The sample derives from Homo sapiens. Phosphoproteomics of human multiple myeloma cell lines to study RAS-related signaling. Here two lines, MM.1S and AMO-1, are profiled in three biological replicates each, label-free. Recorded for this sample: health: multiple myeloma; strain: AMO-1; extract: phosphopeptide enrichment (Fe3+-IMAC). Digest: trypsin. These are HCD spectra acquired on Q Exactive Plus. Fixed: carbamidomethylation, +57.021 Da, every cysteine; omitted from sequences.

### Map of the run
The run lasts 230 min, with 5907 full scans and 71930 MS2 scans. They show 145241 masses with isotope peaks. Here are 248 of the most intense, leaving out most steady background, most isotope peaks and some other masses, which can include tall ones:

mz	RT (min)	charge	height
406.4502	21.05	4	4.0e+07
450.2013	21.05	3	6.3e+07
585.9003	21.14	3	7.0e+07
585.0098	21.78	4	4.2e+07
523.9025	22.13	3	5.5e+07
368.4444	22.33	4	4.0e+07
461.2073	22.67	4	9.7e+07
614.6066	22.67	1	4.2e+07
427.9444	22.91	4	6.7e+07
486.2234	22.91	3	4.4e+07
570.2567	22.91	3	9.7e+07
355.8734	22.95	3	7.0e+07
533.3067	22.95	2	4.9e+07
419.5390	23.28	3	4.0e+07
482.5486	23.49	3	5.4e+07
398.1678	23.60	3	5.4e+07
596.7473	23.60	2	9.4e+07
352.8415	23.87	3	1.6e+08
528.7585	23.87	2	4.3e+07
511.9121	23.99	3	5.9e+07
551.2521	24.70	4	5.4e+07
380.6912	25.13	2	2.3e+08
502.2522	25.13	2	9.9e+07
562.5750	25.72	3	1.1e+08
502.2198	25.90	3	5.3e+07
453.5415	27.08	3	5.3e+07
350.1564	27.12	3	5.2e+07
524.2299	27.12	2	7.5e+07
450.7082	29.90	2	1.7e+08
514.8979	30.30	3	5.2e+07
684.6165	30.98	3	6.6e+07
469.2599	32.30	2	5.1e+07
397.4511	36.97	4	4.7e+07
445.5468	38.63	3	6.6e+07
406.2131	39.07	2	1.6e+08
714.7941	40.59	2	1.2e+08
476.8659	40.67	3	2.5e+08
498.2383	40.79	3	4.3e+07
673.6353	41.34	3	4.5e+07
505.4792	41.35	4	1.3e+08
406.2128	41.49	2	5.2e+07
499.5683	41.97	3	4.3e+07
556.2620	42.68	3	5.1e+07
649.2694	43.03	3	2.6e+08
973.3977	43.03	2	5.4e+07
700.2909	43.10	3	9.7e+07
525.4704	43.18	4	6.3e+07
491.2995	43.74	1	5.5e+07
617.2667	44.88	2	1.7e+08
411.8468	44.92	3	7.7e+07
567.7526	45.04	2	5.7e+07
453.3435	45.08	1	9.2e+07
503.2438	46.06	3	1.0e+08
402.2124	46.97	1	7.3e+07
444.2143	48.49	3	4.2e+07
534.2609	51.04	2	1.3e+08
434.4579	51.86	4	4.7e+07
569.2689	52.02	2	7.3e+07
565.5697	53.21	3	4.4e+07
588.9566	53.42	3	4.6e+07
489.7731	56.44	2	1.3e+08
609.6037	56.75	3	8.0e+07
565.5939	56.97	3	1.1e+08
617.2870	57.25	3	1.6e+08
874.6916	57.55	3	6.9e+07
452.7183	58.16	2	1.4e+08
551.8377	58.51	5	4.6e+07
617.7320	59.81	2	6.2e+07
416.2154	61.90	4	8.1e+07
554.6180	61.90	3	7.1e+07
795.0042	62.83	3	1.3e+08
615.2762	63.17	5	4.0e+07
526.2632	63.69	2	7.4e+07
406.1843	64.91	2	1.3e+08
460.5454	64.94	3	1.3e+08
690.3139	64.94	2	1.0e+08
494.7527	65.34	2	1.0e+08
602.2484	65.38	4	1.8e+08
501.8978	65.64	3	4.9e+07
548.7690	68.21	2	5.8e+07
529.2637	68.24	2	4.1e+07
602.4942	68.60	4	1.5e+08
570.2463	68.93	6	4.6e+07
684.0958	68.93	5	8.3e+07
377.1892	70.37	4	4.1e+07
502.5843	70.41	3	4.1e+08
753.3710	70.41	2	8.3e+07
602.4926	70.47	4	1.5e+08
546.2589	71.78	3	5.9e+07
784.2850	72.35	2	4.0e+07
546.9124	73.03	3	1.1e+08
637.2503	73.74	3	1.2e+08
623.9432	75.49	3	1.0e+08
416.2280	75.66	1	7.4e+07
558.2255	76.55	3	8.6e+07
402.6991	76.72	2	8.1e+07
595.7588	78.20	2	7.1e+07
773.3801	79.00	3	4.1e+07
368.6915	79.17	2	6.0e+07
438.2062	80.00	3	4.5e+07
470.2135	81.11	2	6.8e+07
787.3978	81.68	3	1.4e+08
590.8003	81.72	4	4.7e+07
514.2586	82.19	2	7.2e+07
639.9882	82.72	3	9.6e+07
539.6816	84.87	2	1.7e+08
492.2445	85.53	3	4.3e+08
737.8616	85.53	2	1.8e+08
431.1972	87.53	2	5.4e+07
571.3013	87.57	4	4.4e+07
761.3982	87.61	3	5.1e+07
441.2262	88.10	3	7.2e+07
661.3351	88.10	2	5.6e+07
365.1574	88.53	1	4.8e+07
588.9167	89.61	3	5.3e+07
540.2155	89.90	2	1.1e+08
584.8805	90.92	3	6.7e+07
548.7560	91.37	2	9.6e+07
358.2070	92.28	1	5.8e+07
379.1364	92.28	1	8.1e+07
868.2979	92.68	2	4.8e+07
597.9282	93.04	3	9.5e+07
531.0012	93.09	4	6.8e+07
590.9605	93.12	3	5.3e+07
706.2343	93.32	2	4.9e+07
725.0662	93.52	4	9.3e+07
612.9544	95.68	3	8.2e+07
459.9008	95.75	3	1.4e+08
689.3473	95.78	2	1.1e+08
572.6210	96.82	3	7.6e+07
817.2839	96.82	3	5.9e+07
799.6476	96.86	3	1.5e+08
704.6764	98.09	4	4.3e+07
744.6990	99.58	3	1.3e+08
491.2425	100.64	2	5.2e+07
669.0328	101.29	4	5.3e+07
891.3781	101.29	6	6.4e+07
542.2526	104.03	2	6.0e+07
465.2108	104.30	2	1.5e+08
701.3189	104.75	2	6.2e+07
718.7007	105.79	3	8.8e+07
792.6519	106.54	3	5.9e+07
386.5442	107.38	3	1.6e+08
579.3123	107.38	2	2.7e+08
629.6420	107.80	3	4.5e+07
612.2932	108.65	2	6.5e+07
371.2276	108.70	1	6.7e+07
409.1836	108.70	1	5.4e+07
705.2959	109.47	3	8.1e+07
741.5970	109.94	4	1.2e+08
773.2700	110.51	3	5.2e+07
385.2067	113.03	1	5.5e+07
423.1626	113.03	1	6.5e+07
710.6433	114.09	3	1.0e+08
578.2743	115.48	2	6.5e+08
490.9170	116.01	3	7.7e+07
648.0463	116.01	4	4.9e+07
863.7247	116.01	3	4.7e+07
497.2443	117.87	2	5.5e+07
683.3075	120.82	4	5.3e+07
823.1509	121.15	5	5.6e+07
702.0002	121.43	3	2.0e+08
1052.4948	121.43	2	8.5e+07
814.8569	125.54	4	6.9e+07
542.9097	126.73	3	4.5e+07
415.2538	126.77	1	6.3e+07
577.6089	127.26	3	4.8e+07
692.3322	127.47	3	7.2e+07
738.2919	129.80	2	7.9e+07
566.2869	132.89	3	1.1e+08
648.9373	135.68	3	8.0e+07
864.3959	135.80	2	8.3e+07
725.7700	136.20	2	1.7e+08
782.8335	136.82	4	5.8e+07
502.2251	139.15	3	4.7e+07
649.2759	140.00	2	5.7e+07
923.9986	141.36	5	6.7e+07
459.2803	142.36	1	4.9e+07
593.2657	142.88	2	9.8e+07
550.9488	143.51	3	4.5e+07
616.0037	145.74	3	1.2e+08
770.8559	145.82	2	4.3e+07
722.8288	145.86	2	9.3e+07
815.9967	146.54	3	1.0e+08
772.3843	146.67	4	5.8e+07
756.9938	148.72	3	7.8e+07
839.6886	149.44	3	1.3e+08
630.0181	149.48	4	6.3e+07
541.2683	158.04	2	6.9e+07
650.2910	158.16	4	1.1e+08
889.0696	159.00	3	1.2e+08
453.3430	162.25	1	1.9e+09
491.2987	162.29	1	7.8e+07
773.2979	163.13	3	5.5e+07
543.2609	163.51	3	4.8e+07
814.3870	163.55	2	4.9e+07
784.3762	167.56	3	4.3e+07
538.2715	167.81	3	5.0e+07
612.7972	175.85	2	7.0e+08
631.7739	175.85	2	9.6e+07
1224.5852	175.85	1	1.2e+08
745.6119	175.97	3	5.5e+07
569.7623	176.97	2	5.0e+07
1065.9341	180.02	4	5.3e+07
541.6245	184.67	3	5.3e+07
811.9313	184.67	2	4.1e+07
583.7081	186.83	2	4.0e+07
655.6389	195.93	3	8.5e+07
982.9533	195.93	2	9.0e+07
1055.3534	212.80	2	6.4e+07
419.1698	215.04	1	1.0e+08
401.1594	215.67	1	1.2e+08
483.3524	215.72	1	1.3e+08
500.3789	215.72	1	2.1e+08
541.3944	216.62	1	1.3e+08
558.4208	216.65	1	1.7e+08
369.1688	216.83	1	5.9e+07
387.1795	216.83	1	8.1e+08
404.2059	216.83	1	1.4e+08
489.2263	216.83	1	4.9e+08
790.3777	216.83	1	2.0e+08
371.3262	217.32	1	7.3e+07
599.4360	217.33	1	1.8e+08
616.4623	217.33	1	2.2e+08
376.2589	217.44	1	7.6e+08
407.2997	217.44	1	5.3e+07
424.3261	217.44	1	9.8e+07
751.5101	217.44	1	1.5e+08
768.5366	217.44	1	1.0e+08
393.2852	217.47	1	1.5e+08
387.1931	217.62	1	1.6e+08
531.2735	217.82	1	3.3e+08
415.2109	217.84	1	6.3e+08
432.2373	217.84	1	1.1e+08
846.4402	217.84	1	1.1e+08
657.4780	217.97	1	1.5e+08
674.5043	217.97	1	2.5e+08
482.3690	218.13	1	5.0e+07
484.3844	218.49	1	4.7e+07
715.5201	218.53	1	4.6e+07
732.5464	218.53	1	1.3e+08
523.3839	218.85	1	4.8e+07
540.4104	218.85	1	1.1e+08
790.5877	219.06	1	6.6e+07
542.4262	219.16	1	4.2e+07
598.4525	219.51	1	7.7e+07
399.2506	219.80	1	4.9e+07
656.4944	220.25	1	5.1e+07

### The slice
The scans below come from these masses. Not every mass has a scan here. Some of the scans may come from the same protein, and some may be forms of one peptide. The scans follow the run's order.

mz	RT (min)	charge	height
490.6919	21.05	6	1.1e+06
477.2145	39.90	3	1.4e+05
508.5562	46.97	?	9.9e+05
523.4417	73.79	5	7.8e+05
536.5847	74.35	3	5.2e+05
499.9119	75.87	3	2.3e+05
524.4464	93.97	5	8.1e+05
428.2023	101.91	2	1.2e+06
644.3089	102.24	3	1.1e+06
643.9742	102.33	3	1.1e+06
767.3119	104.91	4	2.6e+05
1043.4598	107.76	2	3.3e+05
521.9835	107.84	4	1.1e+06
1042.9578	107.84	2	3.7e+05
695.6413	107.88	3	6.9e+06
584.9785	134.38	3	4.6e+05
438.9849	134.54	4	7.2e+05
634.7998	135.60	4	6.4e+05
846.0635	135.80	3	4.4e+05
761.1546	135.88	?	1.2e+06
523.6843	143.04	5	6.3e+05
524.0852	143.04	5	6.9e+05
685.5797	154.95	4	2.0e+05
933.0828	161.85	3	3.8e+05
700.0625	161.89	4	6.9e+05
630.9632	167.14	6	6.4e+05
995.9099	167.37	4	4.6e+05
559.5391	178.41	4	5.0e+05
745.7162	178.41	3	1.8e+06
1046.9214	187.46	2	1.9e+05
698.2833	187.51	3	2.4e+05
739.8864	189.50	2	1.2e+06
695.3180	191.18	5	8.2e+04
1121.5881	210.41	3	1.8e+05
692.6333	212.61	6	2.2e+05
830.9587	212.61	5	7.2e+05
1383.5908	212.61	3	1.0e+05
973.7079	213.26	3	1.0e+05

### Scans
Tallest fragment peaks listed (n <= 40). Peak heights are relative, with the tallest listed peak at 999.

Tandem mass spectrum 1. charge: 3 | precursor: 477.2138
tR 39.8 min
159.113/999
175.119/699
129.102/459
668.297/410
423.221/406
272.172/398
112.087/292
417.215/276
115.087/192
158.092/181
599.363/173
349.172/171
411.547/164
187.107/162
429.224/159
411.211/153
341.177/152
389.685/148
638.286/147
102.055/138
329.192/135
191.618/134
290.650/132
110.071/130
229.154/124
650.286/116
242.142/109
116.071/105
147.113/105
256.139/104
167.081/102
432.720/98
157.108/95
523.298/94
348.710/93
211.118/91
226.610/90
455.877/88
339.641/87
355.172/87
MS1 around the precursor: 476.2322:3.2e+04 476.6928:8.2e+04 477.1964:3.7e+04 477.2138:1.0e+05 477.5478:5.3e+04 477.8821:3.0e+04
Peaks accounted for:
175.119 y1 +R
157.108 b2^2 +RR
158.092 y1-NH3
329.192 y3-CH4SO
191.618 b3-H3PO4^2
349.172 b6-H3PO4^2
455.877 p-CH4SO^3
102.055 Imm-E
112.087 Imm-R-NH3
Proposed peptide: RRS[+79.9663]AEDELAM[+15.9949]R, very likely

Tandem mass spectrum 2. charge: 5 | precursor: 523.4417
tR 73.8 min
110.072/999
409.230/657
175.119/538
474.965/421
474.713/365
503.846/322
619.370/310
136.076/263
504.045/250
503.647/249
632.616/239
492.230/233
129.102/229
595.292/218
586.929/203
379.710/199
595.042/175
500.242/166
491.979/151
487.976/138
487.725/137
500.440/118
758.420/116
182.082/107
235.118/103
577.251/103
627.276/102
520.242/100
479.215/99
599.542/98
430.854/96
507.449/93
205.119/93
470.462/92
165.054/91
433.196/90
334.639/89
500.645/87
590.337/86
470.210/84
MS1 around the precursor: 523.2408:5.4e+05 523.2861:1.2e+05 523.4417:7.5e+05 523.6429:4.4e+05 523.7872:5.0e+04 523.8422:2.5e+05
Peaks accounted for:
175.119 y1 +R
409.230 y3 +PH
205.119 y3^2
619.370 y5 +PL
334.639 b6^2
503.647 p-H3PO4^5
110.072 Imm-H
136.076 Imm-Y
503.846 p-H3PO4^5 iso1
504.045 p-H3PO4^5 iso2
Proposed peptide: HSGRDDTSRY[+79.9663]DERPGPSPLPHR as its M+1 isotope, long shot / HSGRDDTSRYDERPGPS[+79.9663]PLPHR as its M+1 isotope, long shot / HSGRDDTS[+79.9663]RYDERPGPSPLPHR as its M+1 isotope, long shot / HS[+79.9663]GRDDTSRYDERPGPSPLPHR as its M+1 isotope, long shot
Positional isomers that this scan does not fully resolve.

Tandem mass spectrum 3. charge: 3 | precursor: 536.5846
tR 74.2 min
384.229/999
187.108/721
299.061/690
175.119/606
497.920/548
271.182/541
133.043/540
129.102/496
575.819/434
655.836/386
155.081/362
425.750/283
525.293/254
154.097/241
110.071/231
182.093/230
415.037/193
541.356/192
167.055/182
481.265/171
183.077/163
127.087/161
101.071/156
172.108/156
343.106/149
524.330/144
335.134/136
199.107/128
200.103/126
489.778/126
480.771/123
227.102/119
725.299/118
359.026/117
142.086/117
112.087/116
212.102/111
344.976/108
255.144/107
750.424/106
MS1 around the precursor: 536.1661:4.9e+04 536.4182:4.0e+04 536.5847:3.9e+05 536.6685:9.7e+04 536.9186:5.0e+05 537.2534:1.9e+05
Peaks accounted for:
175.119 y1 +R
541.356 y4 +PLR
271.182 y4^2
384.229 y6^2 +PE
200.103 b2 +QA
524.330 y4-NH3
750.424 y6-NH3
425.750 y7-H3PO4^2
489.778 y8-H3PO4^2
525.293 y9-H3PO4^2
575.819 y10-H3PO4^2
655.836 y11-H3PO4^2
182.093 b2-H2O
183.077 b2-NH3
343.106 b3-NH3
101.071 a1
172.108 a2
199.107 PE-CO internal
227.102 PE internal
112.087 Imm-R-NH3
133.043 Imm-C(cam)
Proposed peptide: QACTAQT[+79.9663]PEPLRR, near certain

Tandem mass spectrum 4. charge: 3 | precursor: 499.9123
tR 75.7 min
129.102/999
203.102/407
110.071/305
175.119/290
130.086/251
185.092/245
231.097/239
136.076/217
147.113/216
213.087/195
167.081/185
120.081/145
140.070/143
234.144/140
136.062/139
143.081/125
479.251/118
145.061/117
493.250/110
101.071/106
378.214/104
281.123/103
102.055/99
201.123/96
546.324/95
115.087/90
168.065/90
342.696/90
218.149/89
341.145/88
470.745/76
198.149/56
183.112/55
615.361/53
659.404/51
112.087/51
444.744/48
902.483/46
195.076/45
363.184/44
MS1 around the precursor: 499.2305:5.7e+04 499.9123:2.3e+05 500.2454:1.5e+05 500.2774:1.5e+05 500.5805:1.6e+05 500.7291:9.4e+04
Peaks accounted for:
147.113 y1 +K
234.144 y2 +S
363.184 y3 +E
444.744 y8^2
231.097 b2 +TE
129.102 y1-H2O
130.086 y1-NH3
479.251 y9-H3PO4^2
213.087 b2-H2O
203.102 a2
102.055 Imm-E
Proposed peptide: TEVLS[+79.9663]PNSKVESK, near certain

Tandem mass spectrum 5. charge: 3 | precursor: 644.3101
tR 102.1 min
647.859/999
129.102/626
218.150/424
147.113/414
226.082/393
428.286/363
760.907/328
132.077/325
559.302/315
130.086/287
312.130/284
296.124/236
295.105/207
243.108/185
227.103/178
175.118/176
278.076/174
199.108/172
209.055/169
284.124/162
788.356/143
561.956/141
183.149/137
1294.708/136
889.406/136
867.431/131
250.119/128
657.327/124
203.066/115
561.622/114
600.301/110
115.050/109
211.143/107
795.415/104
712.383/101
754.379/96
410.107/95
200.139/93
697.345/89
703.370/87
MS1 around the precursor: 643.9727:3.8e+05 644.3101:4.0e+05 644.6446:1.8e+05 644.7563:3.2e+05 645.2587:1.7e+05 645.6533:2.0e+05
Peaks accounted for:
147.113 y1 +K
218.150 y2 +A
428.286 y4 +PL
1294.708 y13
647.859 y13^2
712.383 y14^2 +E
760.907 y15^2 +P
243.108 b2 +NQ
410.107 b3 +S[+79.9663]
129.102 y1-H2O
130.086 y1-NH3
200.139 y2-H2O
703.370 y14-H2O^2
795.415 y16-H3PO4^2
226.082 b2-NH3
312.130 b3-H3PO4
183.149 PL-CO internal
199.108 PE-CO internal
211.143 PL internal
227.103 PE internal
Proposed peptide: NQS[+79.9663]PEPSSGPRGEVPLAK as its M+1 isotope, very likely

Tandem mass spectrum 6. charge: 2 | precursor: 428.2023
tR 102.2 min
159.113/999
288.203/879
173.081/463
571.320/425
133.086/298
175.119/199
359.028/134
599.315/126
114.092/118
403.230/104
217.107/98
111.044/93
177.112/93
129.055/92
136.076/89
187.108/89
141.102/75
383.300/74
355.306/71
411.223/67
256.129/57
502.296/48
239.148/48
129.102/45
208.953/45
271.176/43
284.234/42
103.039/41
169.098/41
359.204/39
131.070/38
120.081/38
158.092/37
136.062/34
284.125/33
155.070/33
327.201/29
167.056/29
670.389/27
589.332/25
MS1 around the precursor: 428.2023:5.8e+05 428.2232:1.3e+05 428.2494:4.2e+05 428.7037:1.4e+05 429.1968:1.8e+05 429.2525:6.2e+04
Peaks accounted for:
175.119 y1 +R
288.203 y2 +I
403.230 y3 +D
502.296 y4 +V
187.108 b2 +SV
158.092 y1-NH3
271.176 y2-NH3
571.320 y5-H3PO4
670.389 y6-H3PO4
169.098 b2-H2O
256.129 b3-H3PO4
159.113 a2
Proposed peptide: SVS[+79.9663]VDIR, very likely / S[+79.9663]VSVDIR, long shot
Positional isomers that this scan does not fully resolve.

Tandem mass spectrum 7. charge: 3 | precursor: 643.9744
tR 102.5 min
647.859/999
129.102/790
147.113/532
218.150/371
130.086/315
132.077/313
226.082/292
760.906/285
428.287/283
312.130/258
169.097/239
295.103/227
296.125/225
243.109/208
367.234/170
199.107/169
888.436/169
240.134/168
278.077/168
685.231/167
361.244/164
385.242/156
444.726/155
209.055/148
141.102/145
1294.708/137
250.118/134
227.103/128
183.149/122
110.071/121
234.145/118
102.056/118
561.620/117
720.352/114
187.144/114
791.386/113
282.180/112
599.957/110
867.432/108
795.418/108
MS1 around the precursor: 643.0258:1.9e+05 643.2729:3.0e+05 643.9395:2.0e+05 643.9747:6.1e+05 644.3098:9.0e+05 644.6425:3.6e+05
Peaks accounted for:
147.113 y1 +K
218.150 y2 +A
428.287 y4 +PL
1294.708 y13
647.859 y13^2
760.906 y15^2 +PE
243.109 b2 +NQ
129.102 y1-H2O
130.086 y1-NH3
795.418 y16-H3PO4^2
226.082 b2-NH3
312.130 b3-H3PO4
199.107 PE-CO internal
227.103 PE internal
282.180 PLA internal
102.056 Imm-E
Proposed peptide: NQS[+79.9663]PEPSSGPRGEVPLAK, very likely

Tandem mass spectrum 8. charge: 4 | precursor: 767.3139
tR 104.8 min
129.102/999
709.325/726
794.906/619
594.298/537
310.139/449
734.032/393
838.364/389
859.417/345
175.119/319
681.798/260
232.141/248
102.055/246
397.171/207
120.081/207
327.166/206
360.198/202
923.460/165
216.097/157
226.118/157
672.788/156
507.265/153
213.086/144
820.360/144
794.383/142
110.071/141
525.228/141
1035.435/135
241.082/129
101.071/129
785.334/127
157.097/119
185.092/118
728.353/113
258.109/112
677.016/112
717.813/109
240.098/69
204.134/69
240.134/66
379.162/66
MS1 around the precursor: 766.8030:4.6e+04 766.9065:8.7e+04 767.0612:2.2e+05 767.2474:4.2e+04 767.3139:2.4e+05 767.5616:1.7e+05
Peaks accounted for:
175.119 y1 +R
232.141 y2 +G
360.198 y3 +Q
507.265 y4 +F
594.298 y5 +S
709.325 y6 +D
838.364 y7 +E
681.798 y12^2
1035.435 b11
820.360 y7-H2O
672.788 y12-H2O^2
226.118 b2-NH3
310.139 PPD internal
397.171 PPDS internal
525.228 PPDSQ internal
101.071 Imm-Q
102.055 Imm-E
120.081 Imm-F
Proposed peptide: NKGTSDSSSGNVSEGES[+79.9663]PPDSQEDSFQGR as its M+1 isotope, toss-up / NKGTSDSSSGNVS[+79.9663]EGESPPDSQEDSFQGR as its M+1 isotope, long shot
Positional isomers that this scan does not fully resolve.

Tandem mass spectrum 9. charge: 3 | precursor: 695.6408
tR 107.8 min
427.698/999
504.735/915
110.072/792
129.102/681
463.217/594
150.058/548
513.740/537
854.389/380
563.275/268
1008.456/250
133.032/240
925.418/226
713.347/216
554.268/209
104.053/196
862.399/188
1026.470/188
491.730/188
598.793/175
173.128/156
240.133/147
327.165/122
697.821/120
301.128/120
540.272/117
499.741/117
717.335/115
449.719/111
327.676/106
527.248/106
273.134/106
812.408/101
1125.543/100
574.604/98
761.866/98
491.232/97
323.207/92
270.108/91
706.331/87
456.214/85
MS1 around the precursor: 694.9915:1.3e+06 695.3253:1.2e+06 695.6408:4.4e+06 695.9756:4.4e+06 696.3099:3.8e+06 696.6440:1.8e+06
Peaks accounted for:
150.058 y1 +M
301.128 b2 +HY
854.389 b8
427.698 b8^2
925.418 b9 +A
463.217 b9^2
1026.470 b10 +T
513.740 b10^2
1125.543 b11 +V
563.275 b11^2
598.793 b12^2 +A
862.399 y8-H3PO4
1008.456 b10-H2O
504.735 b10-H2O^2
554.268 b11-H2O^2
697.821 b14-H3PO4^2
761.866 b15-H3PO4^2
273.134 a2
104.053 Imm-M
110.072 Imm-H
Proposed peptide: HYRGPAGDATVAS[+79.9663]EKESVM, very likely / HYRGPAGDATVASEKES[+79.9663]VM, long shot
Positional isomers that this scan does not fully resolve.

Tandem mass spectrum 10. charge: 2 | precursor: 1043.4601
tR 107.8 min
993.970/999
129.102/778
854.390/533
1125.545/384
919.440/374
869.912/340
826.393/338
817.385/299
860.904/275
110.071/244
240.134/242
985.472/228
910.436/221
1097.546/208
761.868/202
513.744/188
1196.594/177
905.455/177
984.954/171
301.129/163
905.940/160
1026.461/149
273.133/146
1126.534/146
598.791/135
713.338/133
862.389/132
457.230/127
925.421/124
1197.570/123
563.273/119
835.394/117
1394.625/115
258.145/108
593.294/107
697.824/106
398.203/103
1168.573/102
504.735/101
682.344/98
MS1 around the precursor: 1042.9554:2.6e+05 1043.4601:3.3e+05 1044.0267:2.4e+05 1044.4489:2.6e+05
Peaks accounted for:
593.294 y5
301.129 b2 +HY
457.230 b3 +R
682.344 b6 +GPA
854.390 b8 +GD
925.421 b9 +A
1026.461 b10 +T
513.744 b10^2
1125.545 b11 +V
563.273 b11^2
1196.594 b12 +A
598.791 b12^2
862.389 y8-H3PO4
504.735 b10-H2O^2
1394.625 b14-H3PO4
697.824 b14-H3PO4^2
761.868 b15-H3PO4^2
826.393 b16-H3PO4^2
869.912 b17-H3PO4^2
919.440 b18-H3PO4^2
273.133 a2
1097.546 a11
993.970 p-H3PO4^2
240.134 EK-H2O internal
258.145 EK internal
110.071 Imm-H
Proposed peptide: HYRGPAGDATVAS[+79.9663]EKESVM as its M+1 isotope, near certain

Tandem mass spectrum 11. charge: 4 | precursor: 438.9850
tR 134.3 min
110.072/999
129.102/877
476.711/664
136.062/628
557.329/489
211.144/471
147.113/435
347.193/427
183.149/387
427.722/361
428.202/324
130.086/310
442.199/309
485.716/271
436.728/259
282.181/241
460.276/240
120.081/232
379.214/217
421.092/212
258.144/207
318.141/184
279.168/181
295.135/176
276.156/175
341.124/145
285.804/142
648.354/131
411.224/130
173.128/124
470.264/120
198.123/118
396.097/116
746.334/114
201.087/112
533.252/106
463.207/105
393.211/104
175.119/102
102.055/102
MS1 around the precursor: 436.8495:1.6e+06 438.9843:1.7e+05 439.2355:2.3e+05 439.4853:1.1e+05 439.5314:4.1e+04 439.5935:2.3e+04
Peaks accounted for:
147.113 y1 +K
276.156 y2 +E
347.193 y3 +A
460.276 y4 +L
557.329 y5 +P
279.168 y5^2
746.334 b6
442.199 b7^2 +H
295.135 b7^3
485.716 b8^2 +S
129.102 y1-H2O
130.086 y1-NH3
258.144 y2-H2O
648.354 b6-H3PO4
393.211 b7-H3PO4^2
436.728 b8-H3PO4^2
476.711 b8-H2O^2
533.252 b9-H2O^2
183.149 LP-CO internal
201.087 AE internal
211.144 LP internal
282.181 PLA internal
411.224 PLAE internal
102.055 Imm-E
110.072 Imm-H
Proposed peptide: HRS[+79.9663]LTAHSLLPLAEK, likely / HRSLT[+79.9663]AHSLLPLAEK, long shot
Positional isomers that this scan does not fully resolve.

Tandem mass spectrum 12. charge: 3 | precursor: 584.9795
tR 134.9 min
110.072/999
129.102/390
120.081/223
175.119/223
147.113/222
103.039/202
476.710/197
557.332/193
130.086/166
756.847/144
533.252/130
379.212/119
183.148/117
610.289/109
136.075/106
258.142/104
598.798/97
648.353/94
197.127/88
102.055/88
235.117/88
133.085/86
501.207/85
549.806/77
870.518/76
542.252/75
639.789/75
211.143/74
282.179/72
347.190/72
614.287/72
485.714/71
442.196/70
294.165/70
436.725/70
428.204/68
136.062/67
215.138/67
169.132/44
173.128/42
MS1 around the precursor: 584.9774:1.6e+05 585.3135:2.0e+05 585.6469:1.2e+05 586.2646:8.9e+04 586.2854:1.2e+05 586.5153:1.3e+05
Peaks accounted for:
147.113 y1 +K
347.190 y3 +AE
557.332 y5 +PL
870.518 y8 +SLL
294.165 b2 +HR
442.196 b7^2
485.714 b8^2 +S
542.252 b9^2 +L
598.798 b10^2 +L
129.102 y1-H2O
130.086 y1-NH3
258.142 y2-H2O
648.353 b6-H3PO4
436.725 b8-H3PO4^2
476.710 b8-H2O^2
533.252 b9-H2O^2
549.806 b10-H3PO4^2
183.148 LP-CO internal
197.127 LT-H2O internal
211.143 LP internal
215.138 LT internal
282.179 PLA internal
102.055 Imm-E
110.072 Imm-H
Proposed peptide: HRS[+79.9663]LTAHSLLPLAEK, toss-up / HRSLT[+79.9663]AHSLLPLAEK, toss-up
Positional isomers that this scan does not fully resolve.

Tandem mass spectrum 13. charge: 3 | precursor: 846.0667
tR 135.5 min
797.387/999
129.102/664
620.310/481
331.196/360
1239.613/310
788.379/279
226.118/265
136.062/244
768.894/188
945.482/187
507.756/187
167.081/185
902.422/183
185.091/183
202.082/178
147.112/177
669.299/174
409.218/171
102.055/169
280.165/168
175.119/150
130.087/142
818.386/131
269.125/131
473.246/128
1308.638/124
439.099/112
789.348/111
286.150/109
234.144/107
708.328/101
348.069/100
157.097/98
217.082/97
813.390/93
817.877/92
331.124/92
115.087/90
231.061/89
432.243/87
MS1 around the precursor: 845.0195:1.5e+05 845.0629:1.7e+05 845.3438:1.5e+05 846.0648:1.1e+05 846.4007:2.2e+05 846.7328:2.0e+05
Peaks accounted for:
147.112 y1 +K
234.144 y2 +S
331.196 y3 +P
432.243 y4 +T
945.482 y8
473.246 y8^2
669.299 y11^2 +PQS[+79.9663]
817.877 y14^2 +PSL
202.082 b2 +NS
331.124 b3 +E
789.348 b7
902.422 b8 +I
129.102 y1-H2O
130.087 y1-NH3
157.097 y3-H2O^2
507.756 y9-H3PO4^2
1239.613 y11-H3PO4
620.310 y11-H3PO4^2
768.894 y14-H3PO4^2
167.081 PS-H2O internal
185.091 PS internal
217.082 SE internal
226.118 PQ internal
286.150 RE internal
102.055 Imm-E
818.386 y14^2 iso1
Proposed peptide: NSENKESIPSLPQS[+79.9663]PMRETPSK, near certain

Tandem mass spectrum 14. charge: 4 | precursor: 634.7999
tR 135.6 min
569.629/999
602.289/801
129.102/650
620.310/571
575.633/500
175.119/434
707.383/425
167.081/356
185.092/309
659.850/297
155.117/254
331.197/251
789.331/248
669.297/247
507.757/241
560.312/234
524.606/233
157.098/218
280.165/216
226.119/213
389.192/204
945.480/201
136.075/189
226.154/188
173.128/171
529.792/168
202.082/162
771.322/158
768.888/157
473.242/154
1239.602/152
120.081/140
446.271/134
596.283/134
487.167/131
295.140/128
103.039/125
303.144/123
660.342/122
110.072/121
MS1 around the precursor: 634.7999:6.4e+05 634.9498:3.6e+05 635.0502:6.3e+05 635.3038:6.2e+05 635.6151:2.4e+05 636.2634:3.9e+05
Same neutral mass as scan 13, at another charge and at about the same time. Shared peaks include scan 13's b2, b7, y3, y8, y8^2 and y11^2.
Peaks accounted for:
331.197 y3 +PSK
945.480 y8
473.242 y8^2
669.297 y11^2 +PQS[+79.9663]
202.082 b2 +NS
789.331 b7
129.102 y1-H2O
157.098 y3-H2O^2
507.757 y9-H3PO4^2
1239.602 y11-H3PO4
620.310 y11-H3PO4^2
768.888 y14-H3PO4^2
771.322 b7-H2O
Proposed peptide: NSENKESIPSLPQS[+79.9663]PMRETPSK, very likely

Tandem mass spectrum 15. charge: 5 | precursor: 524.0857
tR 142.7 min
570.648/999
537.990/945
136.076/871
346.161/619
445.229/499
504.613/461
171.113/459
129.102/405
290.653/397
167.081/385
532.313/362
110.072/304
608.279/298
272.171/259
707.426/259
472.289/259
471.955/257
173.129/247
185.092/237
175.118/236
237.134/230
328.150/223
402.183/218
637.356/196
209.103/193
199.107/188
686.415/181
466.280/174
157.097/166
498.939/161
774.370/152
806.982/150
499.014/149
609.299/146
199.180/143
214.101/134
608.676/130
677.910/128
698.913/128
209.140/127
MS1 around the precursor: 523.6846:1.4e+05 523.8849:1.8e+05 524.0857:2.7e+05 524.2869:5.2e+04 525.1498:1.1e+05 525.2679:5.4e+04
Peaks accounted for:
175.118 y1 +R
272.171 y2 +P
504.613 y12^3
570.648 y14^3 +PT
637.356 y16^3 +SL
209.103 b2 +AH
346.161 b3 +H
445.229 b4 +V
707.426 y12-H3PO4^2
328.150 b3-H2O
774.370 b7-H2O
157.097 PS-CO internal
167.081 PS-H2O internal
171.113 PT-CO internal
185.092 PS internal
199.107 PT internal
209.140 HV-CO internal
237.134 HV internal
110.072 Imm-H
136.076 Imm-Y
Proposed peptide: AHHVYPSLPTPLLRPSRRPS[+79.9663]PR as its M+2 isotope, toss-up / AHHVYPSLPTPLLRPS[+79.9663]RRPSPR as its M+2 isotope, long shot / AHHVYPSLPT[+79.9663]PLLRPSRRPSPR as its M+2 isotope, long shot / AHHVYPS[+79.9663]LPTPLLRPSRRPSPR as its M+2 isotope, long shot
Positional isomers that this scan does not fully resolve.

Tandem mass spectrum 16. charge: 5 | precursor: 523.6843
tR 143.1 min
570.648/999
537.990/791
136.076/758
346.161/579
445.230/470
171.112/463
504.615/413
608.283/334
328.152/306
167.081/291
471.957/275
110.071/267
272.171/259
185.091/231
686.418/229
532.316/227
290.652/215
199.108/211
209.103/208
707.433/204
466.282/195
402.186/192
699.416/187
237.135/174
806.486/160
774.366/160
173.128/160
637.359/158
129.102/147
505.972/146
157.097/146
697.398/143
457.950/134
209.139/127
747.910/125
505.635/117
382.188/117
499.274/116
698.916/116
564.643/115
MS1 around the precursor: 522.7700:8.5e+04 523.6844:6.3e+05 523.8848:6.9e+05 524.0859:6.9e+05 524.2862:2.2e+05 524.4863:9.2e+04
Peaks accounted for:
272.171 y2 +PR
504.615 y12^3
570.648 y14^3 +PT
637.359 y16^3 +SL
209.103 b2 +AH
346.161 b3 +H
445.230 b4 +V
707.433 y12-H3PO4^2
747.910 y12-NH3^2
806.486 y14-H3PO4^2
328.152 b3-H2O
774.366 b7-H2O
157.097 PS-CO internal
167.081 PS-H2O internal
171.112 PT-CO internal
185.091 PS internal
199.108 PT internal
209.139 HV-CO internal
237.135 HV internal
110.071 Imm-H
136.076 Imm-Y
Proposed peptide: AHHVYPSLPTPLLRPSRRPS[+79.9663]PR, likely / AHHVYPSLPTPLLRPS[+79.9663]RRPSPR, long shot / AHHVYPSLPT[+79.9663]PLLRPSRRPSPR, long shot
Positional isomers that this scan does not fully resolve.

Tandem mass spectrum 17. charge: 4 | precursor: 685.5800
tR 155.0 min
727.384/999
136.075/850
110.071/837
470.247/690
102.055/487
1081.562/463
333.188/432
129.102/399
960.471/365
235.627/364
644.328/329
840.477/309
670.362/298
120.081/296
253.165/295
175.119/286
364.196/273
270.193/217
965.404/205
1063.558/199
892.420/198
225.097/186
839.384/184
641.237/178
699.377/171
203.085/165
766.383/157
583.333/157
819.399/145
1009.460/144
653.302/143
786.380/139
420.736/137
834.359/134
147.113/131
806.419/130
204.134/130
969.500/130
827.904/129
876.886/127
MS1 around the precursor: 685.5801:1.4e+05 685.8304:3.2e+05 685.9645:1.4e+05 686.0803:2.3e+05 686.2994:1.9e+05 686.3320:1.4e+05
Peaks accounted for:
175.119 y1 +R
333.188 y3 +SA
470.247 y4 +H
235.627 y4^2
583.333 y5 +I
670.362 y6 +S
727.384 y7 +G
364.196 y7^2
420.736 y8^2 +I
270.193 b2 +LR
806.419 b6
1063.558 b9 +GLS
644.328 b11^2 +HS
253.165 b2-NH3
786.380 b14-H3PO4^2
876.886 b15-H2O^2
225.097 SH internal
102.055 Imm-E
110.071 Imm-H
120.081 Imm-F
136.075 Imm-Y
Proposed peptide: LRPYFEGLSHSS[+79.9663]SQTEIGSIHSAR, toss-up / LRPYFEGLSHSSS[+79.9663]QTEIGSIHSAR, toss-up / LRPYFEGLSHS[+79.9663]SSQTEIGSIHSAR, long shot / LRPYFEGLSHSSSQT[+79.9663]EIGSIHSAR, long shot
Positional isomers that this scan does not fully resolve.

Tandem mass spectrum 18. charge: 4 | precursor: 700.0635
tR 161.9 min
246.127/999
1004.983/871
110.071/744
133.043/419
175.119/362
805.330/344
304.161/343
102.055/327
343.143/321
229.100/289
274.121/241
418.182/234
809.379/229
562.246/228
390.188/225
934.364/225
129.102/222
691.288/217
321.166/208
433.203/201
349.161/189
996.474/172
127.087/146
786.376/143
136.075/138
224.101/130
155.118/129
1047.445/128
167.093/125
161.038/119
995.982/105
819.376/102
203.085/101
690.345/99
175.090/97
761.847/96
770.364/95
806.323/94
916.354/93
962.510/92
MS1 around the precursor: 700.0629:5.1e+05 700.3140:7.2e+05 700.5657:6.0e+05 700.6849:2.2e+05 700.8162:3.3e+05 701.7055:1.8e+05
Peaks accounted for:
175.119 y1 +R
304.161 y2 +E
433.203 y3 +E
562.246 y4 +E
691.288 y5 +E
805.330 y6 +N
1004.983 y16^2
786.376 y20^3
274.121 b2 +CL
916.354 y7-H2O
995.982 y16-H2O^2
996.474 y16-NH3^2
343.143 b3-H3PO4
770.364 b14-H3PO4^2
133.043 a1
246.127 a2
349.161 PGGH internal
102.055 Imm-E
110.071 Imm-H
136.075 Imm-Y
Proposed peptide: CLS[+79.9663]PGGHPTYRPAYLLENEEEER, near certain

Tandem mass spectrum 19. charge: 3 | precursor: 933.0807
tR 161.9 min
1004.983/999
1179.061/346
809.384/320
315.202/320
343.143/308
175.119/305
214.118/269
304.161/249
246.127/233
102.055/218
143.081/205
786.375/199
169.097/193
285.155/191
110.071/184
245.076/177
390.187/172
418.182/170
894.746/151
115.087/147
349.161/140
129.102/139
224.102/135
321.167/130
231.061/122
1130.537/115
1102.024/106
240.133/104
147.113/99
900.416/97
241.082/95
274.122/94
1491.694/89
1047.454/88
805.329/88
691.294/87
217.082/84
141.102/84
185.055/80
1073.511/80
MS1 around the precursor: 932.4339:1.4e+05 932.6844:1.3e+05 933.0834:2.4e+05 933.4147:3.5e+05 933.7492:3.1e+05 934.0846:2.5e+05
Same neutral mass as scan 18, at another charge and at about the same time. Shared peaks include scan 18's b2, y1, y2, y5, y6, y16^2 and y20^3.
Peaks accounted for:
175.119 y1 +R
304.161 y2 +E
691.294 y5 +EEE
805.329 y6 +N
1047.454 y8 +LE
1491.694 y12
1004.983 y16^2
1073.511 y17^2 +H
1102.024 y18^2 +G
1130.537 y19^2 +G
1179.061 y20^2 +P
786.375 y20^3
274.122 b2 +CL
343.143 b3-H3PO4
246.127 a2
900.416 p-H3PO4^3
141.102 PA-CO internal
169.097 PA internal
349.161 PGGH internal
102.055 Imm-E
110.071 Imm-H
Proposed peptide: CLS[+79.9663]PGGHPTYRPAYLLENEEEER, near certain

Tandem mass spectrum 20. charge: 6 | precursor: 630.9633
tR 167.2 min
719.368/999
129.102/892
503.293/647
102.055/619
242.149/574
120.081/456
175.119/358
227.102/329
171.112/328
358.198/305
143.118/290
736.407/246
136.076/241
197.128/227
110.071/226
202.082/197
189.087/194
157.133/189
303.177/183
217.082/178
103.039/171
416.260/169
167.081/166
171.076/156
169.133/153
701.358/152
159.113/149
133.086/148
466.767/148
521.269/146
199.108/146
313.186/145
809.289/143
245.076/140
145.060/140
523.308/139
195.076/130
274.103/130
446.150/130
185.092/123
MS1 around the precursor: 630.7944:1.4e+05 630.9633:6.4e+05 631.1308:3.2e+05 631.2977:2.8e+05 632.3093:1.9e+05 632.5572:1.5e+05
Peaks accounted for:
175.119 y1 +R
303.177 y2 +Q
416.260 y3 +L
503.293 y4 +S
719.368 y6 +SE
736.407 b6
466.767 b8^2 +PV
523.308 b9^2 +L
701.358 y6-H2O
313.186 KPS internal
102.055 Imm-E
110.071 Imm-H
120.081 Imm-F
Proposed peptide: KTQQLHPVLQKPSVFGNDSDDDDETS[+79.9663]VSESLQR as its M+1 isotope, long shot / KTQQLHPVLQKPSVFGNDSDDDDET[+79.9663]SVSESLQR as its M+1 isotope, long shot / KTQQLHPVLQKPS[+79.9663]VFGNDSDDDDETSVSESLQR as its M+1 isotope, long shot / KTQQLHPVLQKPSVFGNDS[+79.9663]DDDDETSVSESLQR as its M+1 isotope, long shot
Positional isomers that this scan does not fully resolve.

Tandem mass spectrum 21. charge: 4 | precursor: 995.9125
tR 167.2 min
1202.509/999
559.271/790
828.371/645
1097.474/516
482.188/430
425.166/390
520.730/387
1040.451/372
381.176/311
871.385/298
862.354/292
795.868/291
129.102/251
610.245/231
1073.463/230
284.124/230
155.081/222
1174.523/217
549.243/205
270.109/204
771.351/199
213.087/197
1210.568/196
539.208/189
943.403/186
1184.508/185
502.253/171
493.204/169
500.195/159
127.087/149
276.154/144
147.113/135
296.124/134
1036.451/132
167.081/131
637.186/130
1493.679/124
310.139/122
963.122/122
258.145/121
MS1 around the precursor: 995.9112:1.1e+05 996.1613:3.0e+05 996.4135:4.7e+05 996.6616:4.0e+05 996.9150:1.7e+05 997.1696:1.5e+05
Peaks accounted for:
147.113 y1 +K
276.154 y2 +E
502.253 y4 +PE
559.271 y5 +G
771.351 y7 +PD
828.371 y8 +G
943.403 y9 +D
1040.451 y10 +P
520.730 y10^2
1097.474 y11 +G
549.243 y11^2
1210.568 y12 +L
1493.679 y15 +PGE
795.868 y16^2 +P
1036.451 y21^2
871.385 b9
1073.463 b11 +MA
1202.509 b12 +E
129.102 y1-H2O
258.145 y2-H2O
493.204 b10-NH3^2
1184.508 b12-H2O
127.087 GP-CO internal
155.081 GP internal
213.087 PD internal
270.109 DGP internal
284.124 DAP internal
310.139 PPD internal
381.176 DAPP internal
425.166 PPDD internal
482.188 PPDDG internal
539.208 PDGPDG internal
637.186 PS[+79.9663]EAGD internal
Proposed peptide: EELRGGGGDMAEPS[+79.9663]EAGDAPPDDGPPGELGPDGPDGPEEK, very likely

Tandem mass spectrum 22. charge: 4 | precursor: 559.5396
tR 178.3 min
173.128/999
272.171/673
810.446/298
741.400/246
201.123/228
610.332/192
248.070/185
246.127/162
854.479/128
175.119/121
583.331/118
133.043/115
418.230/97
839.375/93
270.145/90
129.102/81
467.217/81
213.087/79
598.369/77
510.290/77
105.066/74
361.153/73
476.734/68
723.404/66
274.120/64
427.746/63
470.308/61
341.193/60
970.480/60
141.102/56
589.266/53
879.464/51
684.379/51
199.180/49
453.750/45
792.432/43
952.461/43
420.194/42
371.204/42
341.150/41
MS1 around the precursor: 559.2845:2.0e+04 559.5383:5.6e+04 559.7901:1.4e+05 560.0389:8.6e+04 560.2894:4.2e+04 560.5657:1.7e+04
Peaks accounted for:
175.119 y1 +R
272.171 y2 +P
839.375 y8
420.194 y8^2
952.461 y9 +L
476.734 y9^2
201.123 b2 +SL
470.308 b4 +LR
598.369 b5 +Q
810.446 b7 +PD
341.193 y3-H3PO4
583.331 y6-H3PO4
684.379 y7-H3PO4
741.400 y8-H3PO4
371.204 y8-H3PO4^2
854.479 y9-H3PO4
427.746 y9-H3PO4^2
792.432 b7-H2O
173.128 a2
213.087 PD internal
246.127 CI-CO internal
248.070 SC internal
274.120 CI internal
361.153 ISC internal
133.043 Imm-C(cam)
Proposed peptide: SLLRQPDISCILGTGGKS[+79.9663]PR, near certain

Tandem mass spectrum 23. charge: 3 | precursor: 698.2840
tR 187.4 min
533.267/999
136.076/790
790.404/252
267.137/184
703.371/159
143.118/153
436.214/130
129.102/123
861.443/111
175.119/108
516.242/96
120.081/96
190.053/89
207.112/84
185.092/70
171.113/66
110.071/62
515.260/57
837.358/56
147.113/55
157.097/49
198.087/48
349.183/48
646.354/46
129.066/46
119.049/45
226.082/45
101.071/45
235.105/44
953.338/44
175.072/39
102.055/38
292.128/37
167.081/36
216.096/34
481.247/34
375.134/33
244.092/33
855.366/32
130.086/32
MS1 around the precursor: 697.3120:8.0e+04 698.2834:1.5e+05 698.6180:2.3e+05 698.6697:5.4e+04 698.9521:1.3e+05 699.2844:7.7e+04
Peaks accounted for:
175.119 y1 +R
349.183 y3 +SS
436.214 y4 +S
533.267 y5 +P
267.137 y5^2
646.354 y6 +I
703.371 y7 +G
790.404 y8 +S
861.443 y9 +A
175.072 b2 +SS
515.260 y5-H2O
516.242 y5-NH3
244.092 b3-H3PO4
375.134 b4-H3PO4
101.071 GA-CO internal
129.066 GA internal
143.118 GI-CO internal
157.097 PS-CO internal
167.081 PS-H2O internal
171.113 GI internal
185.092 PS internal
198.087 ASG-H2O internal
207.112 AY-CO internal
216.096 ASG internal
235.105 AY internal
292.128 GAY internal
136.076 Imm-Y
Proposed peptide: SSS[+79.9663]MSS[+79.9663]LTGAYASGIPSSSR, long shot / SSS[+79.9663]MSSLT[+79.9663]GAYASGIPSSSR, long shot / SSS[+79.9663]MS[+79.9663]SLTGAYASGIPSSSR, long shot / SSSMSS[+79.9663]LT[+79.9663]GAYASGIPSSSR, long shot
Positional isomers that this scan does not fully resolve.

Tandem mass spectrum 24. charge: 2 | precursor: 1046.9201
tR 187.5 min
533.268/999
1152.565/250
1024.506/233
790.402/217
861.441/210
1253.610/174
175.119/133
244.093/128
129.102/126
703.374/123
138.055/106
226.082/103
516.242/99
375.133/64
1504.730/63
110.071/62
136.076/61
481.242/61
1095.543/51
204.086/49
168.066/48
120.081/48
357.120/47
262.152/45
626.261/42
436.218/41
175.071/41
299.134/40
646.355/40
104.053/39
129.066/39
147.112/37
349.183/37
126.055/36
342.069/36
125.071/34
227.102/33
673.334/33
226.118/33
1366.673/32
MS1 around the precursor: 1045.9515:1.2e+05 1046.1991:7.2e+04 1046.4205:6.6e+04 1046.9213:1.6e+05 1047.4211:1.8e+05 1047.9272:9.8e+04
Peaks accounted for:
175.119 y1 +R
262.152 y2 +S
349.183 y3 +S
436.218 y4 +S
533.268 y5 +P
646.355 y6 +I
703.374 y7 +G
790.402 y8 +S
861.441 y9 +A
1024.506 y10 +Y
1095.543 y11 +A
1152.565 y12 +G
1253.610 y13 +T
175.071 b2 +SS
342.069 b3 +S[+79.9663]
516.242 y5-NH3
244.093 b3-H3PO4
375.133 b4-H3PO4
129.066 GA internal
104.053 Imm-M
136.076 Imm-Y
Proposed peptide: SSS[+79.9663]MS[+79.9663]SLTGAYASGIPSSSR, toss-up / SSS[+79.9663]MSS[+79.9663]LTGAYASGIPSSSR, toss-up
Positional isomers that this scan does not fully resolve.

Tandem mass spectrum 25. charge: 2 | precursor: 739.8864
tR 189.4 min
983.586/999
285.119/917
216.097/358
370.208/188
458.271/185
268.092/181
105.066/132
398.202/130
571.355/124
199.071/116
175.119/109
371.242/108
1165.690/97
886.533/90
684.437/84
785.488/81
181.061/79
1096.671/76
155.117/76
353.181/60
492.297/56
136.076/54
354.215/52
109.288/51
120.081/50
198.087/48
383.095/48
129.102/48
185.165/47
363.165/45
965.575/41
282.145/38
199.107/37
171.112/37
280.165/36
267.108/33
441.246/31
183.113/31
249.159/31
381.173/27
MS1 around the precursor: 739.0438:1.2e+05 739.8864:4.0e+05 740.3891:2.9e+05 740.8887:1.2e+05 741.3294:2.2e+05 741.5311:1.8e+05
Peaks accounted for:
175.119 y1 +R
371.242 y3 +PV
458.271 y4 +S
571.355 y5 +L
684.437 y6 +L
785.488 y7 +T
886.533 y8 +T
983.586 y9 +P
492.297 y9^2
1096.671 y10 +L
216.097 b2 +SQ
383.095 b3 +S[+79.9663]
354.215 y3-NH3
441.246 y4-NH3
965.575 y9-H2O
1165.690 y11-H3PO4
198.087 b2-H2O
199.071 b2-NH3
285.119 b3-H3PO4
398.202 b4-H3PO4
171.112 PT-CO internal
199.107 PT internal
Proposed peptide: SQS[+79.9663]LPTTLLSPVR, near certain

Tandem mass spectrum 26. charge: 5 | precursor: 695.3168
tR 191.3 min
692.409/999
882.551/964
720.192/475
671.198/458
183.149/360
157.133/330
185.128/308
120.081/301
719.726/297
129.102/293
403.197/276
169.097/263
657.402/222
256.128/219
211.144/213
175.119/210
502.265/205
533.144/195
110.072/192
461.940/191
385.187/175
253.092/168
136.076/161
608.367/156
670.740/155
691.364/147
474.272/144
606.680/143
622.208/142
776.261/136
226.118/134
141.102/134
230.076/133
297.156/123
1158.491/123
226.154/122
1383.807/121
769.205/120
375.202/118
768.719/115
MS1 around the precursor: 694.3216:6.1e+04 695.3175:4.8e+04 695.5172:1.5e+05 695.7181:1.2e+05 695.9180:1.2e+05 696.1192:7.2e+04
Peaks accounted for:
175.119 y1 +R
657.402 y6
882.551 y8 +PK
608.367 y11^2 +SFV
1383.807 y13 +PA
692.409 y13^2
461.940 y13^3
253.092 b2 +HD
720.192 b12^2
768.719 b13^2 +P
533.144 b10-H3PO4^2
606.680 b11-H3PO4^2
671.198 b12-H3PO4^2
719.726 b13-H3PO4^2
776.261 b14-H3PO4^2
141.102 PA-CO internal
169.097 PA internal
183.149 PL-CO internal
211.144 PL internal
226.154 PK internal
256.128 PAS internal
403.197 PASF internal
502.265 PASFV internal
110.072 Imm-H
120.081 Imm-F
Proposed peptide: HDS[+79.9663]SGS[+79.9663]GHS[+79.9663]AFEPLVANGVPASFVPKPGSLKR, long shot / HDS[+79.9663]S[+79.9663]GSGHS[+79.9663]AFEPLVANGVPASFVPKPGSLKR, long shot / HDSS[+79.9663]GS[+79.9663]GHS[+79.9663]AFEPLVANGVPASFVPKPGSLKR, long shot / HDS[+79.9663]S[+79.9663]GS[+79.9663]GHSAFEPLVANGVPASFVPKPGSLKR, long shot
Positional isomers that this scan does not fully resolve.

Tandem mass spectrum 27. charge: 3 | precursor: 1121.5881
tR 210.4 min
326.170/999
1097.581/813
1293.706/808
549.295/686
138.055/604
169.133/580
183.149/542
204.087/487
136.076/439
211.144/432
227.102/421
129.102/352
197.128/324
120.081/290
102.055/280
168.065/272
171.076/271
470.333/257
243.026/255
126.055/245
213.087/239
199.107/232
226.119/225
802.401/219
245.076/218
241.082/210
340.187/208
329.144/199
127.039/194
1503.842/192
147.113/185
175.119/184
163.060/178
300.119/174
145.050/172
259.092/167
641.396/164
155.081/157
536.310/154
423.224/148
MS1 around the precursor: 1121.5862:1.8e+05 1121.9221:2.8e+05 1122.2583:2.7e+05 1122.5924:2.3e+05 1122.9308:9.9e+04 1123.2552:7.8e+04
Peaks accounted for:
147.113 y1 +K
470.333 y4 +PLL
641.396 y6 +GN
1097.581 y10
549.295 y10^2
1293.706 y12 +PV
1503.842 y14 +PL
129.102 y1-H2O
171.076 b2-H2O
300.119 b3-H2O
326.170 PLD internal
340.187 PEL internal
423.224 PLDP internal
536.310 PLDPL internal
102.055 Imm-E
Proposed peptide: STEPELIQVKS[+79.9663]ELPLDPLPVPTEEGNPLLK, long shot / S[+79.9663]TEPELIQVKSELPLDPLPVPTEEGNPLLK, long shot / ST[+79.9663]EPELIQVKSELPLDPLPVPTEEGNPLLK, long shot
Positional isomers that this scan does not fully resolve.

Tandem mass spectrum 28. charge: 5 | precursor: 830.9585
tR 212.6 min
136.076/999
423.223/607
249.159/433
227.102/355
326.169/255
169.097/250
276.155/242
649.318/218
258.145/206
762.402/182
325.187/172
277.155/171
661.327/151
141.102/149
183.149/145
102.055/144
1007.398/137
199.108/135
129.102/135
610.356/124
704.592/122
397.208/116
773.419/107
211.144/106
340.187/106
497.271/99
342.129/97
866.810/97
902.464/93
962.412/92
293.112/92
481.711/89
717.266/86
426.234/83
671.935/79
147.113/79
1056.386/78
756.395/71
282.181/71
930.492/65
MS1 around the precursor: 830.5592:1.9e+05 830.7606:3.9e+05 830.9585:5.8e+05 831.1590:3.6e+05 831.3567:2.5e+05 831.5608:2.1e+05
Peaks accounted for:
147.113 y1 +K
276.155 y2 +E
661.327 y6
962.412 y9 +GED
481.711 y9^2
277.155 b2 +YL
773.419 b7
129.102 y1-H2O
258.145 y2-H2O
1056.386 y20-H3PO4^2
756.395 b7-NH3
249.159 a2
282.181 LPA internal
325.187 PLN internal
326.169 PLD internal
340.187 PEL internal
342.129 DPE internal
397.208 PALD internal
423.223 PPLD internal
426.234 PLNT internal
497.271 PLNTA internal
610.356 PLNTAL internal
649.318 PPLDPE internal
102.055 Imm-E
136.076 Imm-Y
Proposed peptide: YLPLNTALYEPPLDPELPALDS[+79.9663]DGDS[+79.9663]DDGEDGRGDEK as its M+2 isotope, toss-up

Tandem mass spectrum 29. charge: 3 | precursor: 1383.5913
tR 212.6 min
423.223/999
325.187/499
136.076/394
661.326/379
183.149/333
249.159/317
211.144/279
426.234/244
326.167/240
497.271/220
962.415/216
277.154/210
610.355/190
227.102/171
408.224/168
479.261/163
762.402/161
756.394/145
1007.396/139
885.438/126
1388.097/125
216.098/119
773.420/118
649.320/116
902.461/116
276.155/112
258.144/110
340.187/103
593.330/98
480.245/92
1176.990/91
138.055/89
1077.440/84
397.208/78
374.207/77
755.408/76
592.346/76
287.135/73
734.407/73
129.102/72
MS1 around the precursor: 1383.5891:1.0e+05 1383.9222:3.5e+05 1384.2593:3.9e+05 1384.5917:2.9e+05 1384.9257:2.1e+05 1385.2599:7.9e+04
Peaks accounted for:
276.155 y2 +EK
661.326 y6
962.415 y9 +GED
1077.440 y10 +D
277.154 b2 +YL
374.207 b3 +P
773.420 b7
129.102 y1-H2O
258.144 y2-H2O
755.408 b7-H2O
756.394 b7-NH3
249.159 a2
287.135 NTA internal
325.187 PLN internal
340.187 PEL internal
397.208 PALD internal
423.223 PPLD internal
426.234 PLNT internal
497.271 PLNTA internal
610.355 PLNTAL internal
649.320 PPLDPE internal
136.076 Imm-Y
Proposed peptide: YLPLNTALYEPPLDPELPALDS[+79.9663]DGDS[+79.9663]DDGEDGRGDEK, long shot / YLPLNTALY[+79.9663]EPPLDPELPALDSDGDS[+79.9663]DDGEDGRGDEK, long shot / YLPLNTALY[+79.9663]EPPLDPELPALDS[+79.9663]DGDSDDGEDGRGDEK, long shot
Positional isomers that this scan does not fully resolve.

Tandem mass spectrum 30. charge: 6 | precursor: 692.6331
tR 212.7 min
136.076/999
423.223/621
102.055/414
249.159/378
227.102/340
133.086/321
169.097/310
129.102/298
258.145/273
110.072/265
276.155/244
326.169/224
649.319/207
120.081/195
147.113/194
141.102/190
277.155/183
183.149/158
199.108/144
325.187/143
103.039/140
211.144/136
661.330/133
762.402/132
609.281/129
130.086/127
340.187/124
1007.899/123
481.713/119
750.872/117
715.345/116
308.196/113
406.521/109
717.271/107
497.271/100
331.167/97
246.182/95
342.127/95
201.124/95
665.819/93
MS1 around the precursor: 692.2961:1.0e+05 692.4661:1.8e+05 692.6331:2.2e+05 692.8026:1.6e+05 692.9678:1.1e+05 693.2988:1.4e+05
Peaks accounted for:
147.113 y1 +K
276.155 y2 +E
661.330 y6
331.167 y6^2
481.713 y9^2 +GED
277.155 b2 +YL
129.102 y1-H2O
130.086 y1-NH3
258.145 y2-H2O
717.271 y14-H3PO4^2
249.159 a2
308.196 PPL internal
325.187 PLN internal
326.169 PLD internal
340.187 PEL internal
342.127 DPE internal
423.223 PPLD internal
649.319 PPLDPE internal
102.055 Imm-E
136.076 Imm-Y
Proposed peptide: YLPLNT[+79.9663]ALYEPPLDPELPALDSDGDS[+79.9663]DDGEDGRGDEK as its M+2 isotope, toss-up / YLPLNTALYEPPLDPELPALDS[+79.9663]DGDS[+79.9663]DDGEDGRGDEK as its M+2 isotope, long shot
Positional isomers that this scan does not fully resolve.

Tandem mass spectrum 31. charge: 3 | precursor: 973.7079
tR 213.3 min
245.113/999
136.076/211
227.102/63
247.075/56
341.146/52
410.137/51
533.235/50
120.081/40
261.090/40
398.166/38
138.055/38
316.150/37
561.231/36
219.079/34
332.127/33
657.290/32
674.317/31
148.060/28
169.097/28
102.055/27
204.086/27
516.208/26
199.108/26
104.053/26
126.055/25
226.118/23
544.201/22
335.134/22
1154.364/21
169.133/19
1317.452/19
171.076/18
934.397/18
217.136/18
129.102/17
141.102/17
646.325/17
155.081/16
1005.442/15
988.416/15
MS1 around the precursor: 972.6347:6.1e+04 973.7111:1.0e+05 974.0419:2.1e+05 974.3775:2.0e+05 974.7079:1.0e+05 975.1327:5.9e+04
Peaks accounted for:
148.060 y1 +E
245.113 y2 +P
316.150 y3 +A
247.075 b2 +DM
410.137 b3 +Y
227.102 y2-H2O
219.079 a2
141.102 AP-CO internal
169.097 AP internal
261.090 ME internal
332.127 MEA internal
335.134 NGY internal
341.146 PEN internal
398.166 PENG internal
561.231 PENGY internal
674.317 PENGYL internal
102.055 Imm-E
104.053 Imm-M
136.076 Imm-Y
Proposed peptide: DMYMES[+79.9663]EGGDGYLAPENGYLMEAAPE, toss-up / DMYMESEGGDGYLAPENGY[+79.9663]LMEAAPE, long shot / DMYMESEGGDGY[+79.9663]LAPENGYLMEAAPE, long shot
Positional isomers that this scan does not fully resolve.

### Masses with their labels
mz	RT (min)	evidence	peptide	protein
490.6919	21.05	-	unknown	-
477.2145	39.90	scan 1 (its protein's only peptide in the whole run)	RRS[+79.9663]AEDELAM[+15.9949]R	EXOSC2 (rests on one peptide)
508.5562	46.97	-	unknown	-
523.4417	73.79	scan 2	HSGRDDTSRY[+79.9663]DERPGPSPLPHR as its M+1 isotope (only a guess)	SNRNP70, if the peptide is right
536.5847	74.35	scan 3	QACTAQT[+79.9663]PEPLRR	IQGAP3
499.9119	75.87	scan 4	TEVLS[+79.9663]PNSKVESK	KMT2C
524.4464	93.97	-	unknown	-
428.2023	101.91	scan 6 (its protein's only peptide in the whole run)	SVS[+79.9663]VDIR (site uncertain)	ANKRD11 (rests on one peptide)
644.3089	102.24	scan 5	NQS[+79.9663]PEPSSGPRGEVPLAK as its M+1 isotope	RFTN1
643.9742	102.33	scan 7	NQS[+79.9663]PEPSSGPRGEVPLAK	RFTN1
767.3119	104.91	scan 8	NKGTSDSSSGNVSEGES[+79.9663]PPDSQEDSFQGR as its M+1 isotope (uncertain)	PHF10, if the peptide is right
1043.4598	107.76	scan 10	HYRGPAGDATVAS[+79.9663]EKESVM as its M+1 isotope	SLC1A5
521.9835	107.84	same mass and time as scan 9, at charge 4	HYRGPAGDATVAS[+79.9663]EKESVM (site uncertain)	SLC1A5
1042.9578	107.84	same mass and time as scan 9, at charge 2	HYRGPAGDATVAS[+79.9663]EKESVM (site uncertain)	SLC1A5
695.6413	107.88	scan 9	HYRGPAGDATVAS[+79.9663]EKESVM (site uncertain)	SLC1A5
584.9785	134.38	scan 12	HRS[+79.9663]LTAHSLLPLAEK (site uncertain)	IQGAP3
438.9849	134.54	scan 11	HRS[+79.9663]LTAHSLLPLAEK (site uncertain)	IQGAP3
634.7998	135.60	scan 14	NSENKESIPSLPQS[+79.9663]PMRETPSK	KMT2C
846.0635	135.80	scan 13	NSENKESIPSLPQS[+79.9663]PMRETPSK	KMT2C
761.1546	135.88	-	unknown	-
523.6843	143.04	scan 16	AHHVYPSLPTPLLRPSRRPS[+79.9663]PR (site uncertain)	POM121
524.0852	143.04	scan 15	AHHVYPSLPTPLLRPSRRPS[+79.9663]PR as its M+2 isotope (site uncertain)	POM121
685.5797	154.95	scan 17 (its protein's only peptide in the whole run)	LRPYFEGLSHSS[+79.9663]SQTEIGSIHSAR (site uncertain)	PACS2 (rests on one peptide)
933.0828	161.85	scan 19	CLS[+79.9663]PGGHPTYRPAYLLENEEEER	FLAD1
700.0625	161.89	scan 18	CLS[+79.9663]PGGHPTYRPAYLLENEEEER	FLAD1
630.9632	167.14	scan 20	KTQQLHPVLQKPSVFGNDSDDDDETS[+79.9663]VSESLQR as its M+1 isotope (site uncertain)	NSRP1
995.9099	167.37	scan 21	EELRGGGGDMAEPS[+79.9663]EAGDAPPDDGPPGELGPDGPDGPEEK	SNRNP70
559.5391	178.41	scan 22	SLLRQPDISCILGTGGKS[+79.9663]PR	NUP107
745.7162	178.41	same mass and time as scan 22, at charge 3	SLLRQPDISCILGTGGKS[+79.9663]PR	NUP107
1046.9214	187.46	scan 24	SSS[+79.9663]MS[+79.9663]SLTGAYASGIPSSSR (site uncertain)	POM121
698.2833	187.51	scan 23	SSS[+79.9663]MSS[+79.9663]LTGAYASGIPSSSR (only a guess)	POM121, if the peptide is right
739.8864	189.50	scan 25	SQS[+79.9663]LPTTLLSPVR	ITPRID2
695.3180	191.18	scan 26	HDS[+79.9663]SGS[+79.9663]GHS[+79.9663]AFEPLVANGVPASFVPKPGSLKR (site uncertain)	POM121
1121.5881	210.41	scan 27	STEPELIQVKS[+79.9663]ELPLDPLPVPTEEGNPLLK (only a guess)	SLC1A5, if the peptide is right
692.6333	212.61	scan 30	YLPLNT[+79.9663]ALYEPPLDPELPALDSDGDS[+79.9663]DDGEDGRGDEK as its M+2 isotope (only a guess)	PHF10, if the peptide is right
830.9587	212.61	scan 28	YLPLNTALYEPPLDPELPALDS[+79.9663]DGDS[+79.9663]DDGEDGRGDEK as its M+2 isotope (uncertain)	PHF10, if the peptide is right
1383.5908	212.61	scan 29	YLPLNTALYEPPLDPELPALDS[+79.9663]DGDS[+79.9663]DDGEDGRGDEK (only a guess)	PHF10, if the peptide is right
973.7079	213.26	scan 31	DMYMES[+79.9663]EGGDGYLAPENGYLMEAAPE (site uncertain)	SNRNP70

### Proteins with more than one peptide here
- Scans 3, 11 and 12: 2 peptides of Ras GTPase-activating-like protein IQGAP3 (IQGAP3, Q86VI3). These scans cover residues 1409-1436 of its 1631 residues.
- Scans 4, 13 and 14: 2 peptides of Histone-lysine N-methyltransferase 2C (KMT2C, Q8NEZ4). These scans cover residues 2824-2836 and 4254-4275 of its 4911 residues.
- Scans 15, 16, 24 and 26: 3 peptides of Nuclear envelope pore membrane protein POM 121 (POM121, Q96HA1). These scans cover residues 194-215, 343-374 and 391-410 of its 1249 residues. Scan 23 may belong here too.
- Scans 21 and 31: 2 peptides of U1 small nuclear ribonucleoprotein 70 kDa (SNRNP70, P08621). These scans cover residues 307-346 and 412-437 of its 437 residues. Scan 2 may belong here too.